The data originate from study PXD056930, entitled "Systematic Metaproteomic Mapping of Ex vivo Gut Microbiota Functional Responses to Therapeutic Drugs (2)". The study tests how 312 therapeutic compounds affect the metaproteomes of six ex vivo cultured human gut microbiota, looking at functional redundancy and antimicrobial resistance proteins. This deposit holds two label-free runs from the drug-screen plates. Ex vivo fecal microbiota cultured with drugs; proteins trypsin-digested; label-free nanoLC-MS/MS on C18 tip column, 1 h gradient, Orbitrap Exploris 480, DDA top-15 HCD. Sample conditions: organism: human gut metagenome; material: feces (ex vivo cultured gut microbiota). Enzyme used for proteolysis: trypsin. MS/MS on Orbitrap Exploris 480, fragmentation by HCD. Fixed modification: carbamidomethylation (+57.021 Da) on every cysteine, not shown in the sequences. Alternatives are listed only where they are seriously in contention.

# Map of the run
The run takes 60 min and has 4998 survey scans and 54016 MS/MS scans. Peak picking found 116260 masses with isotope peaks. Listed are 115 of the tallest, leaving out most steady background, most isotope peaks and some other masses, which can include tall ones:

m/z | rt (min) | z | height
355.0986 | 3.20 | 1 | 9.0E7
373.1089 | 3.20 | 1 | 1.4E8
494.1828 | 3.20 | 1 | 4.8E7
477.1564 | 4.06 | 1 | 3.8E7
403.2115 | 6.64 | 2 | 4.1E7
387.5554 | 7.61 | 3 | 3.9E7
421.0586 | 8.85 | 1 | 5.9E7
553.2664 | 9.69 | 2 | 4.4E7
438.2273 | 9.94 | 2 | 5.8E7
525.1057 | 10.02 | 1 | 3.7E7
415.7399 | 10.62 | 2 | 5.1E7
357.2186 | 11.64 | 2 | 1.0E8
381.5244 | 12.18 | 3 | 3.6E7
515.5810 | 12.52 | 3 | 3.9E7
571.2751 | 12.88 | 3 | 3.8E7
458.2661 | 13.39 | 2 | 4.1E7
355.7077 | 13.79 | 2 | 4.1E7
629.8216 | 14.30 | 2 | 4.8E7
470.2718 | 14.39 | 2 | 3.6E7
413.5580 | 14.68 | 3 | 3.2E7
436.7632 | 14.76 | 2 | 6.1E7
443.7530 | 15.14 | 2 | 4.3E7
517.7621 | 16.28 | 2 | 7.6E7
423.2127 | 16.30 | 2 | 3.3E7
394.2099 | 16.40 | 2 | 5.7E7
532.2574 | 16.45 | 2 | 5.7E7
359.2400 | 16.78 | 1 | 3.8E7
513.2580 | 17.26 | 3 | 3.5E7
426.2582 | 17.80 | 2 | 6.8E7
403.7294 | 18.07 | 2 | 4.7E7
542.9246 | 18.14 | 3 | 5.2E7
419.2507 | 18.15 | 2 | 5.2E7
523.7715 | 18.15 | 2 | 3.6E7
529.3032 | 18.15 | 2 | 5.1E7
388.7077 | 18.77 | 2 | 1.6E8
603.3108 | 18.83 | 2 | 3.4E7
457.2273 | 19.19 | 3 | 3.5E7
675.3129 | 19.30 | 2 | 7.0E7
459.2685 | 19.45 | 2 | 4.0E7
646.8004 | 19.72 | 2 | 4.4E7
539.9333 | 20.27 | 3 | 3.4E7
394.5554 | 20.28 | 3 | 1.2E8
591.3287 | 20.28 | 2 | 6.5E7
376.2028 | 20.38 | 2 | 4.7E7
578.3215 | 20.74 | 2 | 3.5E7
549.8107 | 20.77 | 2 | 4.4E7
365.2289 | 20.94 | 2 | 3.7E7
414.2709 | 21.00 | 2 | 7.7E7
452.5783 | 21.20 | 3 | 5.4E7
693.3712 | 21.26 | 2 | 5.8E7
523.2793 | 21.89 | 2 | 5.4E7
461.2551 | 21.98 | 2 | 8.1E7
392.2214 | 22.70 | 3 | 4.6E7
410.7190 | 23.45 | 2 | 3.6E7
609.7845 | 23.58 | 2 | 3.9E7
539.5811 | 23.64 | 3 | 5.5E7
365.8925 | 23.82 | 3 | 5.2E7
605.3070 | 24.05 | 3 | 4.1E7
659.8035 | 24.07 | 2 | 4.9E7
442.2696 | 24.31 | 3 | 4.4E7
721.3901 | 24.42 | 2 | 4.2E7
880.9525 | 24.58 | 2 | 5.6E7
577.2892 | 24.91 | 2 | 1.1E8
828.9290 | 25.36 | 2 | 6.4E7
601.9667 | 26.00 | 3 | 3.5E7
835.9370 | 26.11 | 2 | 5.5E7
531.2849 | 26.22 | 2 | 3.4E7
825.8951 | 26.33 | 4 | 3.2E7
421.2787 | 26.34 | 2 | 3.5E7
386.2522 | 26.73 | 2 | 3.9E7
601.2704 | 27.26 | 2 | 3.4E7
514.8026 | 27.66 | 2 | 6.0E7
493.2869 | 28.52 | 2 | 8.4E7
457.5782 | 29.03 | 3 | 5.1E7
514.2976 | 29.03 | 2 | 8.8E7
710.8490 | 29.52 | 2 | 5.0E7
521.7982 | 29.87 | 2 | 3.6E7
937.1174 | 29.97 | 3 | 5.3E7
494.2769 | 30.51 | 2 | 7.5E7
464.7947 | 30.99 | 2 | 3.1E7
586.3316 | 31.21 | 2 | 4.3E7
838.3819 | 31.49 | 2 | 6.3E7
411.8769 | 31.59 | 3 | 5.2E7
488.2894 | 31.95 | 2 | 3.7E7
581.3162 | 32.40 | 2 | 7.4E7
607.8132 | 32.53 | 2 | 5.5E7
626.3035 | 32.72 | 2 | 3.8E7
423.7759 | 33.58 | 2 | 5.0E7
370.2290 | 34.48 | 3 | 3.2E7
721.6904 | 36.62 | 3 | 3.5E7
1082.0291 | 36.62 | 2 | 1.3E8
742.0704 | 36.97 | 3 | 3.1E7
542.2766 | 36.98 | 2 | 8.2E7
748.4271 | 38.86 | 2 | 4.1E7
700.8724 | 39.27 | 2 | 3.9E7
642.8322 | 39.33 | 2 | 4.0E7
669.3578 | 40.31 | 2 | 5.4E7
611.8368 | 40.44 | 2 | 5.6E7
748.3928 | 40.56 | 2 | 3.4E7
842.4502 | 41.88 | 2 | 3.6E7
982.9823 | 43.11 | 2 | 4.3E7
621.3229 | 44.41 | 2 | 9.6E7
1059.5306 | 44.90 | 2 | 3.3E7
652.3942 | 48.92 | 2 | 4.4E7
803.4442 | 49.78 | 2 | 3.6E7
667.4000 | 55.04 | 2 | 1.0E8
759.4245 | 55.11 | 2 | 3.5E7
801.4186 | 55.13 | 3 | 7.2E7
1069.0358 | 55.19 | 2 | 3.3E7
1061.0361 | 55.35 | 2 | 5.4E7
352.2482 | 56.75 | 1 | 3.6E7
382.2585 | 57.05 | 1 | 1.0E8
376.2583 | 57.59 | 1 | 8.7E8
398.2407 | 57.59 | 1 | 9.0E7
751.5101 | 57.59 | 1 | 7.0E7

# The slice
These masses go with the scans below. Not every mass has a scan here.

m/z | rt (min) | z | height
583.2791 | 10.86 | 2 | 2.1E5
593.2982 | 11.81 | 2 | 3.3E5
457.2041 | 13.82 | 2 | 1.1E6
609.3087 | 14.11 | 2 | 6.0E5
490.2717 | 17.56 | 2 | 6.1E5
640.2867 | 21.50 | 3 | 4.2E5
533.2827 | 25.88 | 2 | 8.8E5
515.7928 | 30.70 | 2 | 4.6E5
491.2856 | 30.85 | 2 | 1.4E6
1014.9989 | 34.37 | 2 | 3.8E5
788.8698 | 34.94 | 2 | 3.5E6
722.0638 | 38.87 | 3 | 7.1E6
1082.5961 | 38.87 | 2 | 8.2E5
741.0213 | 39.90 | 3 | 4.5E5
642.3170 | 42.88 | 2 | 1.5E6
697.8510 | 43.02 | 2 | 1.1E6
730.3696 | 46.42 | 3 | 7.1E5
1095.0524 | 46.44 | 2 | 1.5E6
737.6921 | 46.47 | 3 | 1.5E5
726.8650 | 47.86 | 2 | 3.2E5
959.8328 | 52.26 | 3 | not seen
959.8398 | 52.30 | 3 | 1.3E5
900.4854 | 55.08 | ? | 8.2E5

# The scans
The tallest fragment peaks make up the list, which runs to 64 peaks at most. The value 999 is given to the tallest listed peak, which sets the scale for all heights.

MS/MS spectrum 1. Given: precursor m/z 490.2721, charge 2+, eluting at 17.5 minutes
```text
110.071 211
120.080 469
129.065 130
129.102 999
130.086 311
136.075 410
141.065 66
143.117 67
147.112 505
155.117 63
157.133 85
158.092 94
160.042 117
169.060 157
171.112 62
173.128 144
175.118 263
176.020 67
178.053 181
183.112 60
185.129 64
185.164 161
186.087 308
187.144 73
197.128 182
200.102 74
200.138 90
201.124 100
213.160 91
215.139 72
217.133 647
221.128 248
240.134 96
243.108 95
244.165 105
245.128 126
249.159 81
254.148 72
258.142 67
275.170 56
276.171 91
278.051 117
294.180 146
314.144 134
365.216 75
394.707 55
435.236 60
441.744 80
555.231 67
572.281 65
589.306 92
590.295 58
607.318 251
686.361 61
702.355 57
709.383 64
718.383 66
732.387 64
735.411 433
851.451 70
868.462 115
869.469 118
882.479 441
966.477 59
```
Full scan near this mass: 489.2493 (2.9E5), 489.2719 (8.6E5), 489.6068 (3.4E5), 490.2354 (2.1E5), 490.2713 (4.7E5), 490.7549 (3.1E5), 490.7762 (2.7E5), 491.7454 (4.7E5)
Best hit: PFKNQAFK 0.99
What each peak is: 129.102 is y1-18; 217.133 is a2; 147.112 is y1; 120.080 is imm(F); 882.479 is y7; 735.411 is y6; 130.086 is y1-17; 607.318 is y5; 294.180 is y2; 314.144 is NQA internal; 245.128 is b2; 276.171 is y2-18; 441.744 is y7(2+); 365.216 is y3; 718.383 is y6-17; 686.361 is b6; 590.295 is y5-17

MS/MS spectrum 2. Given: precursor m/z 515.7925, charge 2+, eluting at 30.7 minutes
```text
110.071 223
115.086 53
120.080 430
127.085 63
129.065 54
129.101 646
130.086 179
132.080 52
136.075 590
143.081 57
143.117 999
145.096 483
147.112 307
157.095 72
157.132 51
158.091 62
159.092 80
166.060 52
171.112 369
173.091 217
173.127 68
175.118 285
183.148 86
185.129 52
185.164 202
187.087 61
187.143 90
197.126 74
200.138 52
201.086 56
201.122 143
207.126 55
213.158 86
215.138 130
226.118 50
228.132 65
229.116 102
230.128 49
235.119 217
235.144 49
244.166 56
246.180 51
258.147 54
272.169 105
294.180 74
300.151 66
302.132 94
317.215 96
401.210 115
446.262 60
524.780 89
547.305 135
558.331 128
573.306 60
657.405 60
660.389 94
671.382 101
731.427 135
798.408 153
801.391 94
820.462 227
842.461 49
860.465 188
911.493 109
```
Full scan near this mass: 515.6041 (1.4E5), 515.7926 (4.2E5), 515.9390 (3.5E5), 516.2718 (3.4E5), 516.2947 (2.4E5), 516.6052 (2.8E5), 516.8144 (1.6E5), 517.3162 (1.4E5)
Best hit: GIEALTEAVK 0.99
What each peak is: 143.117 is a2; 129.101 is y1-18; 171.112 is b2; 147.112 is y1; 860.465 is y8; 130.086 is y1-17; 731.427 is y7; 547.305 is y5; 317.215 is y3; 302.132 is TEA internal; 660.389 is y6; 300.151 is b3; 446.262 is y4; 246.180 is y2; 842.461 is y8-18

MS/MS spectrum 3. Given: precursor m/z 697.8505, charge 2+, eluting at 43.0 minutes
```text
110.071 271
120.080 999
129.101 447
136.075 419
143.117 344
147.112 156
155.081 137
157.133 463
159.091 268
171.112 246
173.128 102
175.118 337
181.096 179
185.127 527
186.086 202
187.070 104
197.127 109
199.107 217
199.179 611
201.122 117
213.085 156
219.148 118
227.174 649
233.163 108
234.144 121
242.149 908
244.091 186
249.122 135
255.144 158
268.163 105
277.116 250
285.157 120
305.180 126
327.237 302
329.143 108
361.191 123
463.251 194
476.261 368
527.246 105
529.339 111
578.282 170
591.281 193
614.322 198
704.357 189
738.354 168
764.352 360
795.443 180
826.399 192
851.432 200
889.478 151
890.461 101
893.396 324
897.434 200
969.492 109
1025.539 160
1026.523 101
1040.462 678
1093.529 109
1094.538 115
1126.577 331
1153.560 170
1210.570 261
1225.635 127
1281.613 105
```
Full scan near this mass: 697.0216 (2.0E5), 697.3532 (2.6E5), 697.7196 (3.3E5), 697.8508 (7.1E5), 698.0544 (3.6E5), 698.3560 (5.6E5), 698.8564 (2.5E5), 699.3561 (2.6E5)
Best hit: IAGIFEWDSAASK 0.99
What each peak is: 120.080 is imm(F); 242.149 is b3; 1040.462 is y9; 185.127 is b2; 157.133 is a2; 129.101 is y1-18; 764.352 is y7; 893.396 is y8; 159.091 is imm(W); 1210.570 is y11; 463.251 is y5; 1153.560 is y10; 578.282 is y6; 147.112 is y1; 305.180 is y3; 234.144 is y2; 1281.613 is y12

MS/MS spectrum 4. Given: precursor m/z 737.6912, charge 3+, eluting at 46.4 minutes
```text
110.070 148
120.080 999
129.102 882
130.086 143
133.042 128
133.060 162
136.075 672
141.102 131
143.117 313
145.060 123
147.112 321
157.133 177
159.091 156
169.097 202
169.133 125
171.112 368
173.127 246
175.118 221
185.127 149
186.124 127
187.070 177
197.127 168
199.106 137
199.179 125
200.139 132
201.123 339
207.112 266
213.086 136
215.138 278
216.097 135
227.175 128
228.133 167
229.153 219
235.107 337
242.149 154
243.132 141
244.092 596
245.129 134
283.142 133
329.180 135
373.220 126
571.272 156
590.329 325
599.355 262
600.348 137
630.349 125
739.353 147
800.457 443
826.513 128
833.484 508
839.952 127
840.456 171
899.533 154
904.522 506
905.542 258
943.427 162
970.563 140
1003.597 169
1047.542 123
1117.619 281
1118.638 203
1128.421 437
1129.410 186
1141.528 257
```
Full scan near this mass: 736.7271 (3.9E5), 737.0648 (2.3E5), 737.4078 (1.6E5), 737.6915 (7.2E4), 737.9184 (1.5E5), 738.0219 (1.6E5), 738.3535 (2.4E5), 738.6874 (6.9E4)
Best hit: SGETEDSTIADIAVGLNAGQIK with a sodium ion in place of a proton (+21.982 Da); the site is not settled 0.40
What each peak is: 129.102 is y1-18; 800.457 is y8; 1128.421 is b11; 147.112 is y1; 899.533 is y9; 130.086 is y1-17; 970.563 is y10; 630.349 is y6; 145.060 is b2

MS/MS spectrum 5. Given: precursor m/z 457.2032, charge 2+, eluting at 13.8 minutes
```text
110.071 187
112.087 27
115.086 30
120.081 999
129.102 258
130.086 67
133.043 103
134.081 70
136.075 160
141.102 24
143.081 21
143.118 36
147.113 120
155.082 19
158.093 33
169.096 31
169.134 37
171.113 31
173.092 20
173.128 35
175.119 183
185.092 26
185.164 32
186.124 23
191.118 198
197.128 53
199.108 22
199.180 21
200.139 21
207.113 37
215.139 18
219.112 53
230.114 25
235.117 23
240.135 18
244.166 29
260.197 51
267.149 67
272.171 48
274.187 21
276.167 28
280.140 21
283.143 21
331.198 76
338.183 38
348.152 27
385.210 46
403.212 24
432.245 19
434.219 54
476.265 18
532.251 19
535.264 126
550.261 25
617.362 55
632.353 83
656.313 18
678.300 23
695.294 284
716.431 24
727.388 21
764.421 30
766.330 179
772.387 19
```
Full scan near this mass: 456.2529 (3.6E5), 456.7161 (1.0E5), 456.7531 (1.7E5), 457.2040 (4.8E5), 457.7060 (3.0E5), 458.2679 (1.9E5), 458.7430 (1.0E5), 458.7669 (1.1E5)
Best hit: FACTCVR 0.95
What each peak is: 120.081 is imm(F); 695.294 is y5; 191.118 is a2; 175.119 is y1; 766.330 is y6; 535.264 is y4; 133.043 is imm(C(cam)); 434.219 is y3; 219.112 is b2; 158.093 is y1-17; 348.152 is y5(2+); 112.087 is imm(R-17); 274.187 is y2

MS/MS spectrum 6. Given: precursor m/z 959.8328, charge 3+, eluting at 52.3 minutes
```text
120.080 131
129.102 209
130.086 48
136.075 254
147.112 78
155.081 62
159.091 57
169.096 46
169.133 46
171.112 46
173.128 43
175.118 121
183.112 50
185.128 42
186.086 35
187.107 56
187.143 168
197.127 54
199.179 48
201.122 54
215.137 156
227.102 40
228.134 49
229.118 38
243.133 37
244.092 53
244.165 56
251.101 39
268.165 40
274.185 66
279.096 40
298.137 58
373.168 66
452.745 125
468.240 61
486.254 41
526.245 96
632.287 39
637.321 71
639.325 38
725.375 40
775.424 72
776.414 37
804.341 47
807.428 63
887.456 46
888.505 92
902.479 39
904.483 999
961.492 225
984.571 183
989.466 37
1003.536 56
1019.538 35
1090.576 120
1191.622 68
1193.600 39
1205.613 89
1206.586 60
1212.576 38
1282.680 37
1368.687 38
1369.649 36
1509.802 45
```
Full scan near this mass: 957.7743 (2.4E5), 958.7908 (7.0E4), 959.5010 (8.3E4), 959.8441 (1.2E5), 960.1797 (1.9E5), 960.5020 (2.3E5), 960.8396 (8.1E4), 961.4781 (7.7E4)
Best hit: TLANETLKIPAELDYDSVPGLSFEVR 0.90
What each peak is: 904.483 is y8; 136.075 is imm(Y); 984.571 is b9; 187.143 is a2; 215.137 is b2; 120.080 is imm(F); 452.745 is y8(2+); 175.118 is y1; 1090.576 is y10; 526.245 is PAELD internal; 1205.613 is y11; 637.321 is y5; 274.185 is y2; 807.428 is y7; 155.081 is PG internal; 298.137 is PAE internal; 187.107 is SV internal; 1003.536 is y9; 201.122 is LS internal; 197.127 is b2-18; 244.092 is NE internal; 183.112 is LS-18 internal; 169.096 is PA internal; 171.112 is GL internal; 887.456 is y8-17; 1509.802 is b14; 173.128 is LS-28 internal; 185.128 is LA internal; 725.375 is b7-18; 268.165 is b3-18; 279.096 is DY internal; 251.101 is DY-28 internal; 1368.687 is y12; 229.118 is LD internal; 243.133 is EL internal; 186.086 is AN internal

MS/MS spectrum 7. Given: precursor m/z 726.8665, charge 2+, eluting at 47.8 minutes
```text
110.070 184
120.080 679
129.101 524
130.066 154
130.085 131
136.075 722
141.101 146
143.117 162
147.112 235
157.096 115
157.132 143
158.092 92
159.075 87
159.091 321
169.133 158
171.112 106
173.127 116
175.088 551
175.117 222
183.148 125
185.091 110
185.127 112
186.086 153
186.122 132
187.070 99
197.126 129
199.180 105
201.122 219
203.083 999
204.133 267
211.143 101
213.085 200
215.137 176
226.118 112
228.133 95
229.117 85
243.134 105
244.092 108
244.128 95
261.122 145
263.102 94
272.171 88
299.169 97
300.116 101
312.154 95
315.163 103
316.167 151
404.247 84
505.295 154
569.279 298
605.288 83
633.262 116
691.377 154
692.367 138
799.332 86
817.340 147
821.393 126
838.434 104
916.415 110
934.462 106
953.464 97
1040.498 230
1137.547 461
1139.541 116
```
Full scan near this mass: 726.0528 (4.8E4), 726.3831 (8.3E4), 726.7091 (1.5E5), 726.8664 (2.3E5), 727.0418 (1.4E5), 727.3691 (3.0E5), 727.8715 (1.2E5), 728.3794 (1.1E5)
Best hit: MALPSDFWTTVGK 0.99
What each peak is: 203.083 is b2; 120.080 is imm(F); 175.088 is a2; 129.101 is y1-18; 1137.547 is y10; 159.091 is imm(W); 569.279 is y10(2+); 204.133 is y2; 147.112 is y1; 1040.498 is y9; 201.122 is TV internal; 505.295 is y5; 691.377 is y6; 316.167 is b3; 157.132 is AL-28 internal; 186.122 is y2-18; 130.085 is y1-17; 183.148 is LP-28 internal; 173.127 is TV-28 internal; 633.262 is PSDFW internal; 157.096 is VG internal; 185.127 is AL internal; 185.091 is PS internal; 838.434 is y7; 211.143 is LP internal; 300.116 is PSD internal; 953.464 is y8; 263.102 is DF internal; 404.247 is y4

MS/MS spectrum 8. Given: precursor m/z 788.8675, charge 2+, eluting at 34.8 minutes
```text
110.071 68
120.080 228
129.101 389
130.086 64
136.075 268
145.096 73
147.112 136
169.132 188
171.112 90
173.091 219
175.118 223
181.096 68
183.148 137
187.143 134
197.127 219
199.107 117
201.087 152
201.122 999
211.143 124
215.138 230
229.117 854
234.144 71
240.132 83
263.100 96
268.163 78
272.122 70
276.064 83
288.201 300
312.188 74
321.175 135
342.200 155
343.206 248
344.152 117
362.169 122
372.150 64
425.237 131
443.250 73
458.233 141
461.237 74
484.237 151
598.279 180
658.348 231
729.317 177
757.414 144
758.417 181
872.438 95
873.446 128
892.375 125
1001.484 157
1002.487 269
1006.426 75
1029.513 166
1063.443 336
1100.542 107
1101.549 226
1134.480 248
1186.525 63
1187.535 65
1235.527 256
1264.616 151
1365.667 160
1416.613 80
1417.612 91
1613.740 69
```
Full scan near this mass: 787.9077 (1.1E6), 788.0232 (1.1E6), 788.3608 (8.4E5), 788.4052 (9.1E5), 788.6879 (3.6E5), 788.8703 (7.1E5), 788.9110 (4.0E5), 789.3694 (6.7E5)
Best hit: DILTAGNYMNYSSK 0.99
What each peak is: 201.122 is a2; 229.117 is b2; 129.101 is y1-18; 1063.443 is y9; 136.075 is imm(Y); 1235.527 is y11; 1134.480 is y10; 215.138 is LT internal; 173.091 is TA internal; 197.127 is LT-18 internal; 598.279 is y5; 729.317 is y6; 342.200 is b3; 484.237 is y4; 147.112 is y1; 321.175 is y3; 187.143 is LT-28 internal; 425.237 is b4-18; 892.375 is y7; 344.152 is TAGN internal; 1006.426 is y8; 145.096 is TA-28 internal; 443.250 is b4; 234.144 is y2; 130.086 is y1-17
Further peaks fit a co-eluting peptide: LPTYVEDVPASDLR, 2+, precursor 787.91. Ions: 175.118 is y1; 211.143 is b2; 288.201 is y2; 312.188 is b3; 658.348 is y6; 757.414 is y7; 872.438 is y8; 1001.484 is y9

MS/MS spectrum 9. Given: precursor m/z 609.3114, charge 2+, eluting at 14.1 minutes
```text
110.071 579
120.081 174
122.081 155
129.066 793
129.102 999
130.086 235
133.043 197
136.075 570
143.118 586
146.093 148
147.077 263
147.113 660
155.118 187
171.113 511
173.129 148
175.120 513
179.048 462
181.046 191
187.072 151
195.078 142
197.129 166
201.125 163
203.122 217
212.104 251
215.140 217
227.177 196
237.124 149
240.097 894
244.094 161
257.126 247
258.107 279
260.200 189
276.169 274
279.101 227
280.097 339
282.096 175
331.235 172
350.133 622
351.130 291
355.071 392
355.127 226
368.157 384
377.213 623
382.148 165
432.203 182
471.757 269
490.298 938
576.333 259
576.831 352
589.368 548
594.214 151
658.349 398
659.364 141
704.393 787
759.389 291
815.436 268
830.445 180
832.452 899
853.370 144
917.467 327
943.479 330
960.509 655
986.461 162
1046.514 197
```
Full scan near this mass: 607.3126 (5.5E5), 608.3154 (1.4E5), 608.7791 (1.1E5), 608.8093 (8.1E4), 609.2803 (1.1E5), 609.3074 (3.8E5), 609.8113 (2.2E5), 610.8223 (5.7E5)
Best hit: AVESATPDTAVR with an M+1 precursor 0.90
What each peak is: 143.118 is a2; 175.120 is y1; 171.113 is b2; 658.349 is y6; 917.467 is y9; 759.389 is y7; 1046.514 is y10; 830.445 is y8

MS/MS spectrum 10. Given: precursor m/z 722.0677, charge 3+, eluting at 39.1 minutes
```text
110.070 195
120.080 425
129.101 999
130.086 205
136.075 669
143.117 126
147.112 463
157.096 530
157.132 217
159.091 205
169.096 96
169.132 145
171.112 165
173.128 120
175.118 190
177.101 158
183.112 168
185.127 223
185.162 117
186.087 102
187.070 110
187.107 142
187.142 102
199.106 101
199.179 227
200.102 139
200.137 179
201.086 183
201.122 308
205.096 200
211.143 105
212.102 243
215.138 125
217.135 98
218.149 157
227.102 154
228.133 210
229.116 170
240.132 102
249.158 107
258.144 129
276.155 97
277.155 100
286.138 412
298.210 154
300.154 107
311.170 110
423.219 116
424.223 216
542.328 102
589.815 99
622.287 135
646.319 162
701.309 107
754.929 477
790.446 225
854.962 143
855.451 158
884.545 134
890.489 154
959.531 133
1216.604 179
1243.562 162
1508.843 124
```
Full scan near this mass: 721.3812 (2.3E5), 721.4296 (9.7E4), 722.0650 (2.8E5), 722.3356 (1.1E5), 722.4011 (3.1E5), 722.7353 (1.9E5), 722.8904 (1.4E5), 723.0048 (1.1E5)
Best hit: GVEVAEAPEGFAVRPLPNIAK 0.90
What each peak is: 129.101 is a2; 157.096 is b2; 754.929 is y14(2+); 147.112 is y1; 120.080 is imm(F); 286.138 is b3; 201.122 is y2-17; 790.446 is y15(2+); 130.086 is y1-17; 200.137 is y2-18; 218.149 is y2; 890.489 is y17(2+); 854.962 is y16(2+); 258.144 is a3; 1508.843 is y14; 300.154 is EVA internal; 542.328 is y5

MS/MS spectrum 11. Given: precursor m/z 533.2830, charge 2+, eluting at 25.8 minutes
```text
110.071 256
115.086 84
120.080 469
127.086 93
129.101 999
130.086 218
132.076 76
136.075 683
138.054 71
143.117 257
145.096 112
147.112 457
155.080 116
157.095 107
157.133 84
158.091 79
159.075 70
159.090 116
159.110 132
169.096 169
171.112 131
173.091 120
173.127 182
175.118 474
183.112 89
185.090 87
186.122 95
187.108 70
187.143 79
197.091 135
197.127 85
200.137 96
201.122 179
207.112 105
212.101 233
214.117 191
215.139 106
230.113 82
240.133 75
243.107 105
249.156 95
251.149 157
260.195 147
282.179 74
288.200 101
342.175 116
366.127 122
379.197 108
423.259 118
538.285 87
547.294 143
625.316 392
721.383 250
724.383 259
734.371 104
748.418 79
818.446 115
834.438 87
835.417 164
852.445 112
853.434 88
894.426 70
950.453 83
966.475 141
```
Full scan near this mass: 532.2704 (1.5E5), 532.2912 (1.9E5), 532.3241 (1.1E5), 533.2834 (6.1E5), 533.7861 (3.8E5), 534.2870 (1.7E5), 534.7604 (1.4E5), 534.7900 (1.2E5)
Best hit: VNQVSDYLK 0.99
What each peak is: 129.101 is y1-18; 136.075 is imm(Y); 147.112 is y1; 625.316 is y5; 724.383 is y6; 130.086 is y1-17; 214.117 is b2; 835.417 is y7-17; 260.195 is y2; 966.475 is y8; 197.091 is b2-17; 366.127 is SDY internal; 423.259 is y3; 342.175 is b3; 852.445 is y7; 186.122 is a2; 538.285 is y4; 834.438 is y7-18

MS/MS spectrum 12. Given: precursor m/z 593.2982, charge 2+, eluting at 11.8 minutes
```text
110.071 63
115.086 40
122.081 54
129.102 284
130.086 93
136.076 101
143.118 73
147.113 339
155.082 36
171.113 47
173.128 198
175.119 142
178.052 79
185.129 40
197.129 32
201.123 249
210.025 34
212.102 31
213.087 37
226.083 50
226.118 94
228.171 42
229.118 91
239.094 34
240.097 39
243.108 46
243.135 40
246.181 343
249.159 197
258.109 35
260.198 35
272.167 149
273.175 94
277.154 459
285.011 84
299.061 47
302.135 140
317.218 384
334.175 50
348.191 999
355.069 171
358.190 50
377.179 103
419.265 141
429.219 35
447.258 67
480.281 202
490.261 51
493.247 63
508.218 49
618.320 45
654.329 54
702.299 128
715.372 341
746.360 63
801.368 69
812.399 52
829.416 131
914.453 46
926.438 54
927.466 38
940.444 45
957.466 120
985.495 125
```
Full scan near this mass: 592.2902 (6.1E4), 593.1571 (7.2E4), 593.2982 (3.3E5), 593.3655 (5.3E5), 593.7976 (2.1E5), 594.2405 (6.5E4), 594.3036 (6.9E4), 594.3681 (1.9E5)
Best hit: VEQNPQISDR 0.99
What each peak is: 715.372 is y6; 201.123 is a2; 175.119 is y1; 829.416 is y7; 957.466 is y8; 377.179 is y3; 229.118 is b2; 490.261 is y4; 358.190 is y6(2+); 618.320 is y5; 940.444 is y8-17

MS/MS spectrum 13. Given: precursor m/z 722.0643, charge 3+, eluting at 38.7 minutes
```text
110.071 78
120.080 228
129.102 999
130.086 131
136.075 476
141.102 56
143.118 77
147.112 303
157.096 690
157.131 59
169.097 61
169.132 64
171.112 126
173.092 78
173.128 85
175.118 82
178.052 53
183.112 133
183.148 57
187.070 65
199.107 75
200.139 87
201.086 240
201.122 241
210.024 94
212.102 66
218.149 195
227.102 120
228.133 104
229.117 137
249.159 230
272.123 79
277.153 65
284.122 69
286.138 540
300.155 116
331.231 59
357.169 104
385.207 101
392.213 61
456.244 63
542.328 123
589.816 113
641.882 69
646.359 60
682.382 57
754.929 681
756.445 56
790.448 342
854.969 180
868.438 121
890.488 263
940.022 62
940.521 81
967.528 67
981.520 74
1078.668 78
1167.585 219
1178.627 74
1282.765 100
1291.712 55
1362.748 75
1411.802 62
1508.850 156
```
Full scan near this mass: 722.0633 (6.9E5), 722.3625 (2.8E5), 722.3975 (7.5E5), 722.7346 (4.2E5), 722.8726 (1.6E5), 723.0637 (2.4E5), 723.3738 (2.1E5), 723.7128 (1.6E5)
The same precursor as scan 10 and at about the same time. Recurring here: that scan's y1, y2, y5, y14, y14(2+), y15(2+), y16(2+) and y17(2+).
Best hit: GVEVAEAPEGFAVRPLPNIAK 0.99
What each peak is: 129.102 is a2; 157.096 is b2; 754.929 is y14(2+); 286.138 is b3; 790.448 is y15(2+); 147.112 is y1; 890.488 is y17(2+); 201.122 is y2-17; 201.086 is AE internal; 120.080 is imm(F); 218.149 is y2; 854.969 is y16(2+); 1508.850 is y14; 229.117 is VE internal; 130.086 is y1-17; 171.112 is VA internal; 542.328 is y5; 227.102 is PE internal; 300.155 is EVA internal; 228.133 is NI internal; 385.207 is b4; 1282.765 is y12; 200.139 is y2-18; 940.521 is y18(2+)+i; 272.123 is AEA internal; 173.092 is AE-28 internal; 1078.668 is y10; 143.118 is VA-28 internal; 199.107 is PE-28 internal; 641.882 is y12(2+); 284.122 is PEG internal; 212.102 is PN internal; 187.070 is EG internal; 456.244 is b5; 940.022 is y18(2+); 1411.802 is y13; 169.097 is AP internal; 331.231 is y3; 141.102 is AP-28 internal

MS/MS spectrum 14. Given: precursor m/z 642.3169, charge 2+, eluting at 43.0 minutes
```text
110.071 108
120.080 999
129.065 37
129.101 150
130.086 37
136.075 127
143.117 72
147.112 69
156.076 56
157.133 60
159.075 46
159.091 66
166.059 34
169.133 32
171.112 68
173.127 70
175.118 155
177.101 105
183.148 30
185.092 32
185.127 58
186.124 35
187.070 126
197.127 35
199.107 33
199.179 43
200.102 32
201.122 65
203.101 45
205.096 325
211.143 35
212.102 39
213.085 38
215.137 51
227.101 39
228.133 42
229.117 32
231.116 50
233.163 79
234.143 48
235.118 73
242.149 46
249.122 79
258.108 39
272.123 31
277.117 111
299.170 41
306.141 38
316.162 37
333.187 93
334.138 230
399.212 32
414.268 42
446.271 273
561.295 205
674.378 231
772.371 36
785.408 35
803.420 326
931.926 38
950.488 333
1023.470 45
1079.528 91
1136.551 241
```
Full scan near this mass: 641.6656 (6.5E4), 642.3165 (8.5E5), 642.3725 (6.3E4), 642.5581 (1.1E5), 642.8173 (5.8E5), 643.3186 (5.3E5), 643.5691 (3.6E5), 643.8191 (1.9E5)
Best hit: FGEFELDLGTR 0.99
What each peak is: 120.080 is imm(F); 950.488 is y8; 803.420 is y7; 205.096 is b2; 446.271 is y4; 1136.551 is y10; 674.378 is y6; 334.138 is b3; 561.295 is y5; 175.118 is y1; 187.070 is GE internal; 277.117 is EF internal; 177.101 is a2; 333.187 is y3; 1079.528 is y9; 249.122 is EF-28 internal; 143.117 is LG-28 internal; 171.112 is LG internal; 201.122 is LD-28 internal; 159.075 is GT internal; 306.141 is a3; 316.162 is y3-17; 785.408 is y7-18; 229.117 is LD internal

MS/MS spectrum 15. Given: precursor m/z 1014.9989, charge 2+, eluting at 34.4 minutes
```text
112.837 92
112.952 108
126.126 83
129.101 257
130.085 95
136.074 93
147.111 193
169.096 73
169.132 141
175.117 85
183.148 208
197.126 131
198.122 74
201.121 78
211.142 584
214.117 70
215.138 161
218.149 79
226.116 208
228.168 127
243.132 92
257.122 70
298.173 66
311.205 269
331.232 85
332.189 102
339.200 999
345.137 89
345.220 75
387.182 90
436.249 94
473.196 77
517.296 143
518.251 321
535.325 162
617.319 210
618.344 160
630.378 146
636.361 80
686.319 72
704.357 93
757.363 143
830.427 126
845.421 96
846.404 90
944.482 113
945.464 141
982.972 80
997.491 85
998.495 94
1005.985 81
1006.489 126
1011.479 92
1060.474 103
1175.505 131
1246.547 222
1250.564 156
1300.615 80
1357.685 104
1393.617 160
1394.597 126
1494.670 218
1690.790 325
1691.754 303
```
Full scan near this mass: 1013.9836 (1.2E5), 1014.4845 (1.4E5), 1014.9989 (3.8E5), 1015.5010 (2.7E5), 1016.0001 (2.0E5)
Best hit: unidentified

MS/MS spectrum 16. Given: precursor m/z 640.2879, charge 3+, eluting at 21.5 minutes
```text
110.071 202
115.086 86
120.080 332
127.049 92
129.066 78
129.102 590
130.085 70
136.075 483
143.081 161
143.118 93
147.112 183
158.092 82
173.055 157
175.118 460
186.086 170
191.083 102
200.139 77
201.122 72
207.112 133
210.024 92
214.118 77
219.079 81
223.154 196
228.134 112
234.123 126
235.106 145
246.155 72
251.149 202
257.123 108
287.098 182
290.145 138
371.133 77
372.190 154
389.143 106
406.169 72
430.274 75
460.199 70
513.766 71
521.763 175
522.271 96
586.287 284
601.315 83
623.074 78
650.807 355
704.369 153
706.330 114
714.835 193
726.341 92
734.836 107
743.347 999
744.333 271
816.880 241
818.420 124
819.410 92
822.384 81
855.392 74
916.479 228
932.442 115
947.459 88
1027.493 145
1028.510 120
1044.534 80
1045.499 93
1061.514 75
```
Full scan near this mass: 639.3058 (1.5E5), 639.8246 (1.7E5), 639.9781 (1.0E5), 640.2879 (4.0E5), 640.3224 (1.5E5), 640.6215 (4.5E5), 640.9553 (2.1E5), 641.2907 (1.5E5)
Best hit: GDNFGQEEAVEAPREDR 0.99
What each peak is: 743.347 is y13(2+); 175.118 is y1; 650.807 is y11(2+); 120.080 is imm(F); 586.287 is y10(2+); 816.880 is y14(2+); 714.835 is y12(2+); 287.098 is b3; 521.763 is y9(2+); 186.086 is GQ internal; 173.055 is b2; 372.190 is y6(2+); 290.145 is y2; 734.836 is y13-17(2+); 158.092 is y1-17; 855.392 is y7-17

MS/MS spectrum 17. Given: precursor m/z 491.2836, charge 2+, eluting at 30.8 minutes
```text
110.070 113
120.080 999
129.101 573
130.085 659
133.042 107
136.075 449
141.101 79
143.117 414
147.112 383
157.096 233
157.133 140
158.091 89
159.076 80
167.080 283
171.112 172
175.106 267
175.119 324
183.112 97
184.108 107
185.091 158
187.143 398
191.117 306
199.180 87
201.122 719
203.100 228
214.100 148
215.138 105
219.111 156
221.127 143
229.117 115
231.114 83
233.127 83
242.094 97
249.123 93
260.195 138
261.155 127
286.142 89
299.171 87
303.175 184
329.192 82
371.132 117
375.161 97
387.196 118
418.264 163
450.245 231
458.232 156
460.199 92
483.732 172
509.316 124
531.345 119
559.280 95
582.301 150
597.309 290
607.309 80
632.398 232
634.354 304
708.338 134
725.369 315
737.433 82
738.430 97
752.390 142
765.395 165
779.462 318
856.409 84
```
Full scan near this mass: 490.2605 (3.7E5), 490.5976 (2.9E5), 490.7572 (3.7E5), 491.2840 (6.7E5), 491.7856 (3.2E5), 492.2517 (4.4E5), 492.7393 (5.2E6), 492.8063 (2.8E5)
Best hit: TTFTIGTIK 0.99
What each peak is: 120.080 is imm(F); 201.122 is y4-17(2+); 130.085 is y1-17; 129.101 is y1-18; 147.112 is y1; 779.462 is y7; 175.106 is a2; 632.398 is y6; 203.100 is b2; 418.264 is y4; 185.091 is b2-18; 260.195 is y2; 531.345 is y5

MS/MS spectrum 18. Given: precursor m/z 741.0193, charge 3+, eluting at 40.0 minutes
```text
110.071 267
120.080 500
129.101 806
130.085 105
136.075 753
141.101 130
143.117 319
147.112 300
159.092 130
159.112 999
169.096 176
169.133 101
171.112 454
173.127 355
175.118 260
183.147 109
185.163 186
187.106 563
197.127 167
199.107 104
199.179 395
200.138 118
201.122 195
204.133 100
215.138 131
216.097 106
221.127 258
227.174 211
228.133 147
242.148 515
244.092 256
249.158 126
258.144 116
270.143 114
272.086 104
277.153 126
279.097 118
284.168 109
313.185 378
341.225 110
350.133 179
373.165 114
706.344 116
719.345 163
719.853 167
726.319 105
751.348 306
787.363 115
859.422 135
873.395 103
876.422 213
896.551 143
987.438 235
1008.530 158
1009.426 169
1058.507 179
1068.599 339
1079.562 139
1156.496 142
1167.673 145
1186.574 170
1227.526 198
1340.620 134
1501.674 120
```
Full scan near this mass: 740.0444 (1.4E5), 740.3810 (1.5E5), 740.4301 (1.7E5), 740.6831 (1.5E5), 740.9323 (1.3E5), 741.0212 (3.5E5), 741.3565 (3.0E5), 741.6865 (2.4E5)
Best hit: SVADYLAPAM[Oxidation]GAAQWQNFHK 0.90
What each peak is: 159.112 is a2; 129.101 is y1-18; 136.075 is imm(Y); 187.106 is b2; 120.080 is imm(F); 751.348 is y13(2+); 147.112 is y1; 110.071 is imm(H); 350.133 is ADY internal; 1058.507 is y8; 169.096 is b2-18; 1186.574 is y10; 719.853 is y13-64(2+)+i; 719.345 is y13-64(2+); 859.422 is y6; 159.092 is imm(W); 1501.674 is y13; 258.144 is b3; 373.165 is b4; 284.168 is y2; 130.085 is y1-17

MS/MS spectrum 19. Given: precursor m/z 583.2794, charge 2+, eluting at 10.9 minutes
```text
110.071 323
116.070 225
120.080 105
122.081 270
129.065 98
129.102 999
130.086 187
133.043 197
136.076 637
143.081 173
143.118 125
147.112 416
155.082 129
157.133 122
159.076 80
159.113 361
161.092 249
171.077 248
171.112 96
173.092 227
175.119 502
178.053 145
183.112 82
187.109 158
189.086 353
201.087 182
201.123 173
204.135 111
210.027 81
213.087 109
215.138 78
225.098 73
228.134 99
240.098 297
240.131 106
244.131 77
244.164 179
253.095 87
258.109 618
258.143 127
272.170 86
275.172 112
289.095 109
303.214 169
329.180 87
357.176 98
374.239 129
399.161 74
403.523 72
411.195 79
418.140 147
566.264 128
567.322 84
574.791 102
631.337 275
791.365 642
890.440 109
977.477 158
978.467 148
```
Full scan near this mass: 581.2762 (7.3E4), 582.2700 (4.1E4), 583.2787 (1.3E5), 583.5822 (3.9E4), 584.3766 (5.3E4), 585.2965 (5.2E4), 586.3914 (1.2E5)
Best hit: STSVCGAEVQK 0.99
What each peak is: 129.102 is y1-18; 791.365 is y7; 258.109 is b3-18; 147.112 is y1; 189.086 is b2; 631.337 is y6; 161.092 is a2; 171.077 is b2-18; 133.043 is imm(C(cam)); 130.086 is y1-17; 977.477 is y9; 418.140 is CGAE internal; 374.239 is y3; 258.143 is y2-17; 275.172 is y2; 289.095 is CGA internal; 890.440 is y8; 357.176 is b4-18

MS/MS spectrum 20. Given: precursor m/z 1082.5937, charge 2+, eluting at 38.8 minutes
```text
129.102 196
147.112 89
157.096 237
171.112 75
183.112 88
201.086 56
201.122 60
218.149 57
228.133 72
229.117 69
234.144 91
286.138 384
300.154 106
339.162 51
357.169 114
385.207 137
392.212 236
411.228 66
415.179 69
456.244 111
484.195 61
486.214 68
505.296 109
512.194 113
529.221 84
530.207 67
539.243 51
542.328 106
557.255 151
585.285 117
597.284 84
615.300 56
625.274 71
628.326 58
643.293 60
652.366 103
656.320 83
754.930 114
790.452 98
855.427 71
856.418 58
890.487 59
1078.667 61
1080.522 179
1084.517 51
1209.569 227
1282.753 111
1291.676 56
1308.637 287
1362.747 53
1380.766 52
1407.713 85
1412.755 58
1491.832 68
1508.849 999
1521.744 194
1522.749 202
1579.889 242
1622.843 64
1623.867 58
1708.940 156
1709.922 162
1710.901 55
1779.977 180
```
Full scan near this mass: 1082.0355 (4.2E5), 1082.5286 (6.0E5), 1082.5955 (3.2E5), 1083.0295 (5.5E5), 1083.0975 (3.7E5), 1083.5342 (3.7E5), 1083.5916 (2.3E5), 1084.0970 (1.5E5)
The same neutral mass as scan 13, in a different charge state and at about the same time. The peaks in common include that scan's y2, y5, y10, y12, y14, y14(2+), y15(2+) and y17(2+).
Best hit: GVEVAEAPEGFAVRPLPNIAK 0.99
What each peak is: 1508.849 is y14; 286.138 is b3; 1579.889 is y15; 157.096 is b2; 129.102 is a2; 1779.977 is y17; 1708.940 is y16; 385.207 is b4; 585.285 is b6; 754.930 is y14(2+); 1282.753 is y12; 456.244 is b5; 542.328 is y5; 790.452 is y15(2+); 147.112 is y1; 656.320 is b7; 228.133 is NI internal; 229.117 is VE internal; 1491.832 is y14-17; 1622.843 is b16; 1078.667 is y10; 201.122 is y2-17; 890.487 is y17(2+); 628.326 is a7; 218.149 is y2; 201.086 is AE internal
Further peaks fit a co-eluting peptide: LGEDNINVVEGNEQFISASK, 2+, precursor 1082.03. Ions: 171.112 is b2; 234.144 is y2; 300.154 is b3; 392.212 is y4; 415.179 is b4; 505.296 is y5; 529.221 is b5; 652.366 is y6; 1080.522 is y10; 1209.569 is y11; 1308.637 is y12; 1407.713 is y13; 1521.744 is y14

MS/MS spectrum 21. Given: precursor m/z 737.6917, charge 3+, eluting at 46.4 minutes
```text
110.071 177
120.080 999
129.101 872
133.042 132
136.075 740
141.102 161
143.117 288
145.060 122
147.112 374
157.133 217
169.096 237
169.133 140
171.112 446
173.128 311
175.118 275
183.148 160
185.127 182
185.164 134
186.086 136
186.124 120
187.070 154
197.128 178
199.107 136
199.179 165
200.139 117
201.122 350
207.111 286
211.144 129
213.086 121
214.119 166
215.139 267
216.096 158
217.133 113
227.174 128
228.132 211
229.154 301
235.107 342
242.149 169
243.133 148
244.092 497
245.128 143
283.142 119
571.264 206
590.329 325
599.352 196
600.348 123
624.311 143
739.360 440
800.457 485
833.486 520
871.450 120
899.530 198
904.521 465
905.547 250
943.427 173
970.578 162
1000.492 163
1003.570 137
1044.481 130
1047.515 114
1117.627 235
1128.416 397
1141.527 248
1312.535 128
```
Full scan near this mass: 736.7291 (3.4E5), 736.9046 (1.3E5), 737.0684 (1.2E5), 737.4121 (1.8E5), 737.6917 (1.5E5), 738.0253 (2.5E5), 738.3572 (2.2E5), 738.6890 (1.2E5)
Best hit: SGETEDSTIADIAVGLNAGQIK, carrying a sodium ion in place of a proton (+21.982 Da) at an undetermined site 0.40
What each peak is: 129.101 is y1-18; 800.457 is y8; 1128.416 is b11; 147.112 is y1; 899.530 is y9; 970.578 is y10; 1312.535 is b13; 145.060 is b2

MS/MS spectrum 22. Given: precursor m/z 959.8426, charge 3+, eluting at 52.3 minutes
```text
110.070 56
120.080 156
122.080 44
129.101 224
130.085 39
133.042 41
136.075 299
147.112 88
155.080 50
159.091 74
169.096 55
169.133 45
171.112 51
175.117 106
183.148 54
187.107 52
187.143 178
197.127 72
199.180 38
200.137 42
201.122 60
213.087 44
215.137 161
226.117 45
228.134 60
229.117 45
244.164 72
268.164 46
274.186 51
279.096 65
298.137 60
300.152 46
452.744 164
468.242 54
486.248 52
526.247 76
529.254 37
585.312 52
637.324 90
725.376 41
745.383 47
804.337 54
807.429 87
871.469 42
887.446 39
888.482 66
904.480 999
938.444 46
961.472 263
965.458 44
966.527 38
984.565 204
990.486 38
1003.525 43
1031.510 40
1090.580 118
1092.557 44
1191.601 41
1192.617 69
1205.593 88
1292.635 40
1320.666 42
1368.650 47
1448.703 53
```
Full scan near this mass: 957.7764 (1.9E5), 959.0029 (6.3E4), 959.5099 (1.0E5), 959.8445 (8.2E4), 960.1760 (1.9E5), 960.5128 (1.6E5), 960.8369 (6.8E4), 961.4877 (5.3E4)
The same precursor as scan 6 and at about the same time. The peaks in common include that scan's b9, y1, y2, y5, y7, y8, y8(2+) and y10.
Best hit: TLANETLKIPAELDYDSVPGLSFEVR 0.90
What each peak is: 904.480 is y8; 136.075 is imm(Y); 984.565 is b9; 187.143 is a2; 452.744 is y8(2+); 215.137 is b2; 120.080 is imm(F); 1090.580 is y10; 175.117 is y1; 637.324 is y5; 807.429 is y7; 526.247 is PAELD internal; 197.127 is b2-18; 279.096 is DY internal; 201.122 is LS internal; 298.137 is PAE internal; 169.096 is PA internal; 187.107 is SV internal; 171.112 is GL internal; 274.186 is y2; 155.080 is PG internal; 938.444 is y17-18(2+); 268.164 is b3-18; 229.117 is LD internal; 725.376 is b7-18; 887.446 is y8-17; 529.254 is b5

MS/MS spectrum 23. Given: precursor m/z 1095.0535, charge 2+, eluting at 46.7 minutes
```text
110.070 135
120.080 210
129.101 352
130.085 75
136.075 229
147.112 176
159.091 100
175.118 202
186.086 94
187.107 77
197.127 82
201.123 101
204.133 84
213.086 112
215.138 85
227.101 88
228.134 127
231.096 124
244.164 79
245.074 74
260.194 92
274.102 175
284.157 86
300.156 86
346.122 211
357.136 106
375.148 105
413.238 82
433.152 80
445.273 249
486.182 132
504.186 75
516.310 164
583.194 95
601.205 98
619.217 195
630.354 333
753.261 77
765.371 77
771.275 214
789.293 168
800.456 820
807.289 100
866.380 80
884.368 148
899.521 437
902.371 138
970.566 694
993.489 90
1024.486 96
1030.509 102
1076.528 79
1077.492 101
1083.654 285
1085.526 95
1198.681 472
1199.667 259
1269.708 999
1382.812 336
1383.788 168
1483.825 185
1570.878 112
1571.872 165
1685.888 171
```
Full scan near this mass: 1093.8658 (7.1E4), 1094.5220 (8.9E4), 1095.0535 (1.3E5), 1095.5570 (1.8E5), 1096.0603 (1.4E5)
Best hit: SGETEDSTIADIAVGLNAGQIK 0.99
What each peak is: 1269.708 is y13; 800.456 is y8; 970.566 is y10; 1198.681 is y12; 899.521 is y9; 129.101 is y1-18; 1382.812 is y14; 630.354 is y6; 1083.654 is y11; 445.273 is y4; 346.122 is TED internal; 619.217 is b6; 1483.825 is y15; 147.112 is y1; 274.102 is b3; 1685.888 is y17; 789.293 is b8-18; 1571.872 is y16+i; 516.310 is y5; 902.371 is b9-18; 486.182 is b5-18; 228.134 is LN internal; 231.096 is ET internal; 1570.878 is y16; 213.086 is ET-18 internal; 357.136 is b4-18; 375.148 is b4; 807.289 is b8; 601.205 is b6-18; 186.086 is NA internal; 260.194 is y2; 300.156 is IAD internal; 215.138 is TI internal; 413.238 is IADI internal; 197.127 is TI-18 internal; 433.152 is TEDS internal; 130.085 is y1-17; 504.186 is b5; 245.074 is ED internal

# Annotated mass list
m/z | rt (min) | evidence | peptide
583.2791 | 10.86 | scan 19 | STSVCGAEVQK
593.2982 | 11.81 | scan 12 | VEQNPQISDR
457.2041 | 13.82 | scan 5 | FACTCVR
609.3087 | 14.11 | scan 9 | AVESATPDTAVR with an M+1 precursor
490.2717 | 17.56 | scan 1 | PFKNQAFK
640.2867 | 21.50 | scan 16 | GDNFGQEEAVEAPREDR
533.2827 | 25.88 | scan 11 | VNQVSDYLK
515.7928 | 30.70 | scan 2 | GIEALTEAVK
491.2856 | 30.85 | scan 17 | TTFTIGTIK
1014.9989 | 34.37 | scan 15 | unassigned
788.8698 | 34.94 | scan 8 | DILTAGNYMNYSSK
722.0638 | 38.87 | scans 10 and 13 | GVEVAEAPEGFAVRPLPNIAK
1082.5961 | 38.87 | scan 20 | GVEVAEAPEGFAVRPLPNIAK
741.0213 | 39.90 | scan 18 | SVADYLAPAM[Oxidation]GAAQWQNFHK
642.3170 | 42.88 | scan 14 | FGEFELDLGTR
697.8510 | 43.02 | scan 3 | IAGIFEWDSAASK
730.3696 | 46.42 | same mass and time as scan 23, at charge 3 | SGETEDSTIADIAVGLNAGQIK
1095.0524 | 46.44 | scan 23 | SGETEDSTIADIAVGLNAGQIK
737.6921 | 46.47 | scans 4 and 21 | SGETEDSTIADIAVGLNAGQIK, carrying a sodium ion in place of a proton (+21.982 Da) at an undetermined site (only a guess)
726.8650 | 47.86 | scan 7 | MALPSDFWTTVGK
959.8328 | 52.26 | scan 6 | TLANETLKIPAELDYDSVPGLSFEVR
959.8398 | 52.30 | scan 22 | TLANETLKIPAELDYDSVPGLSFEVR
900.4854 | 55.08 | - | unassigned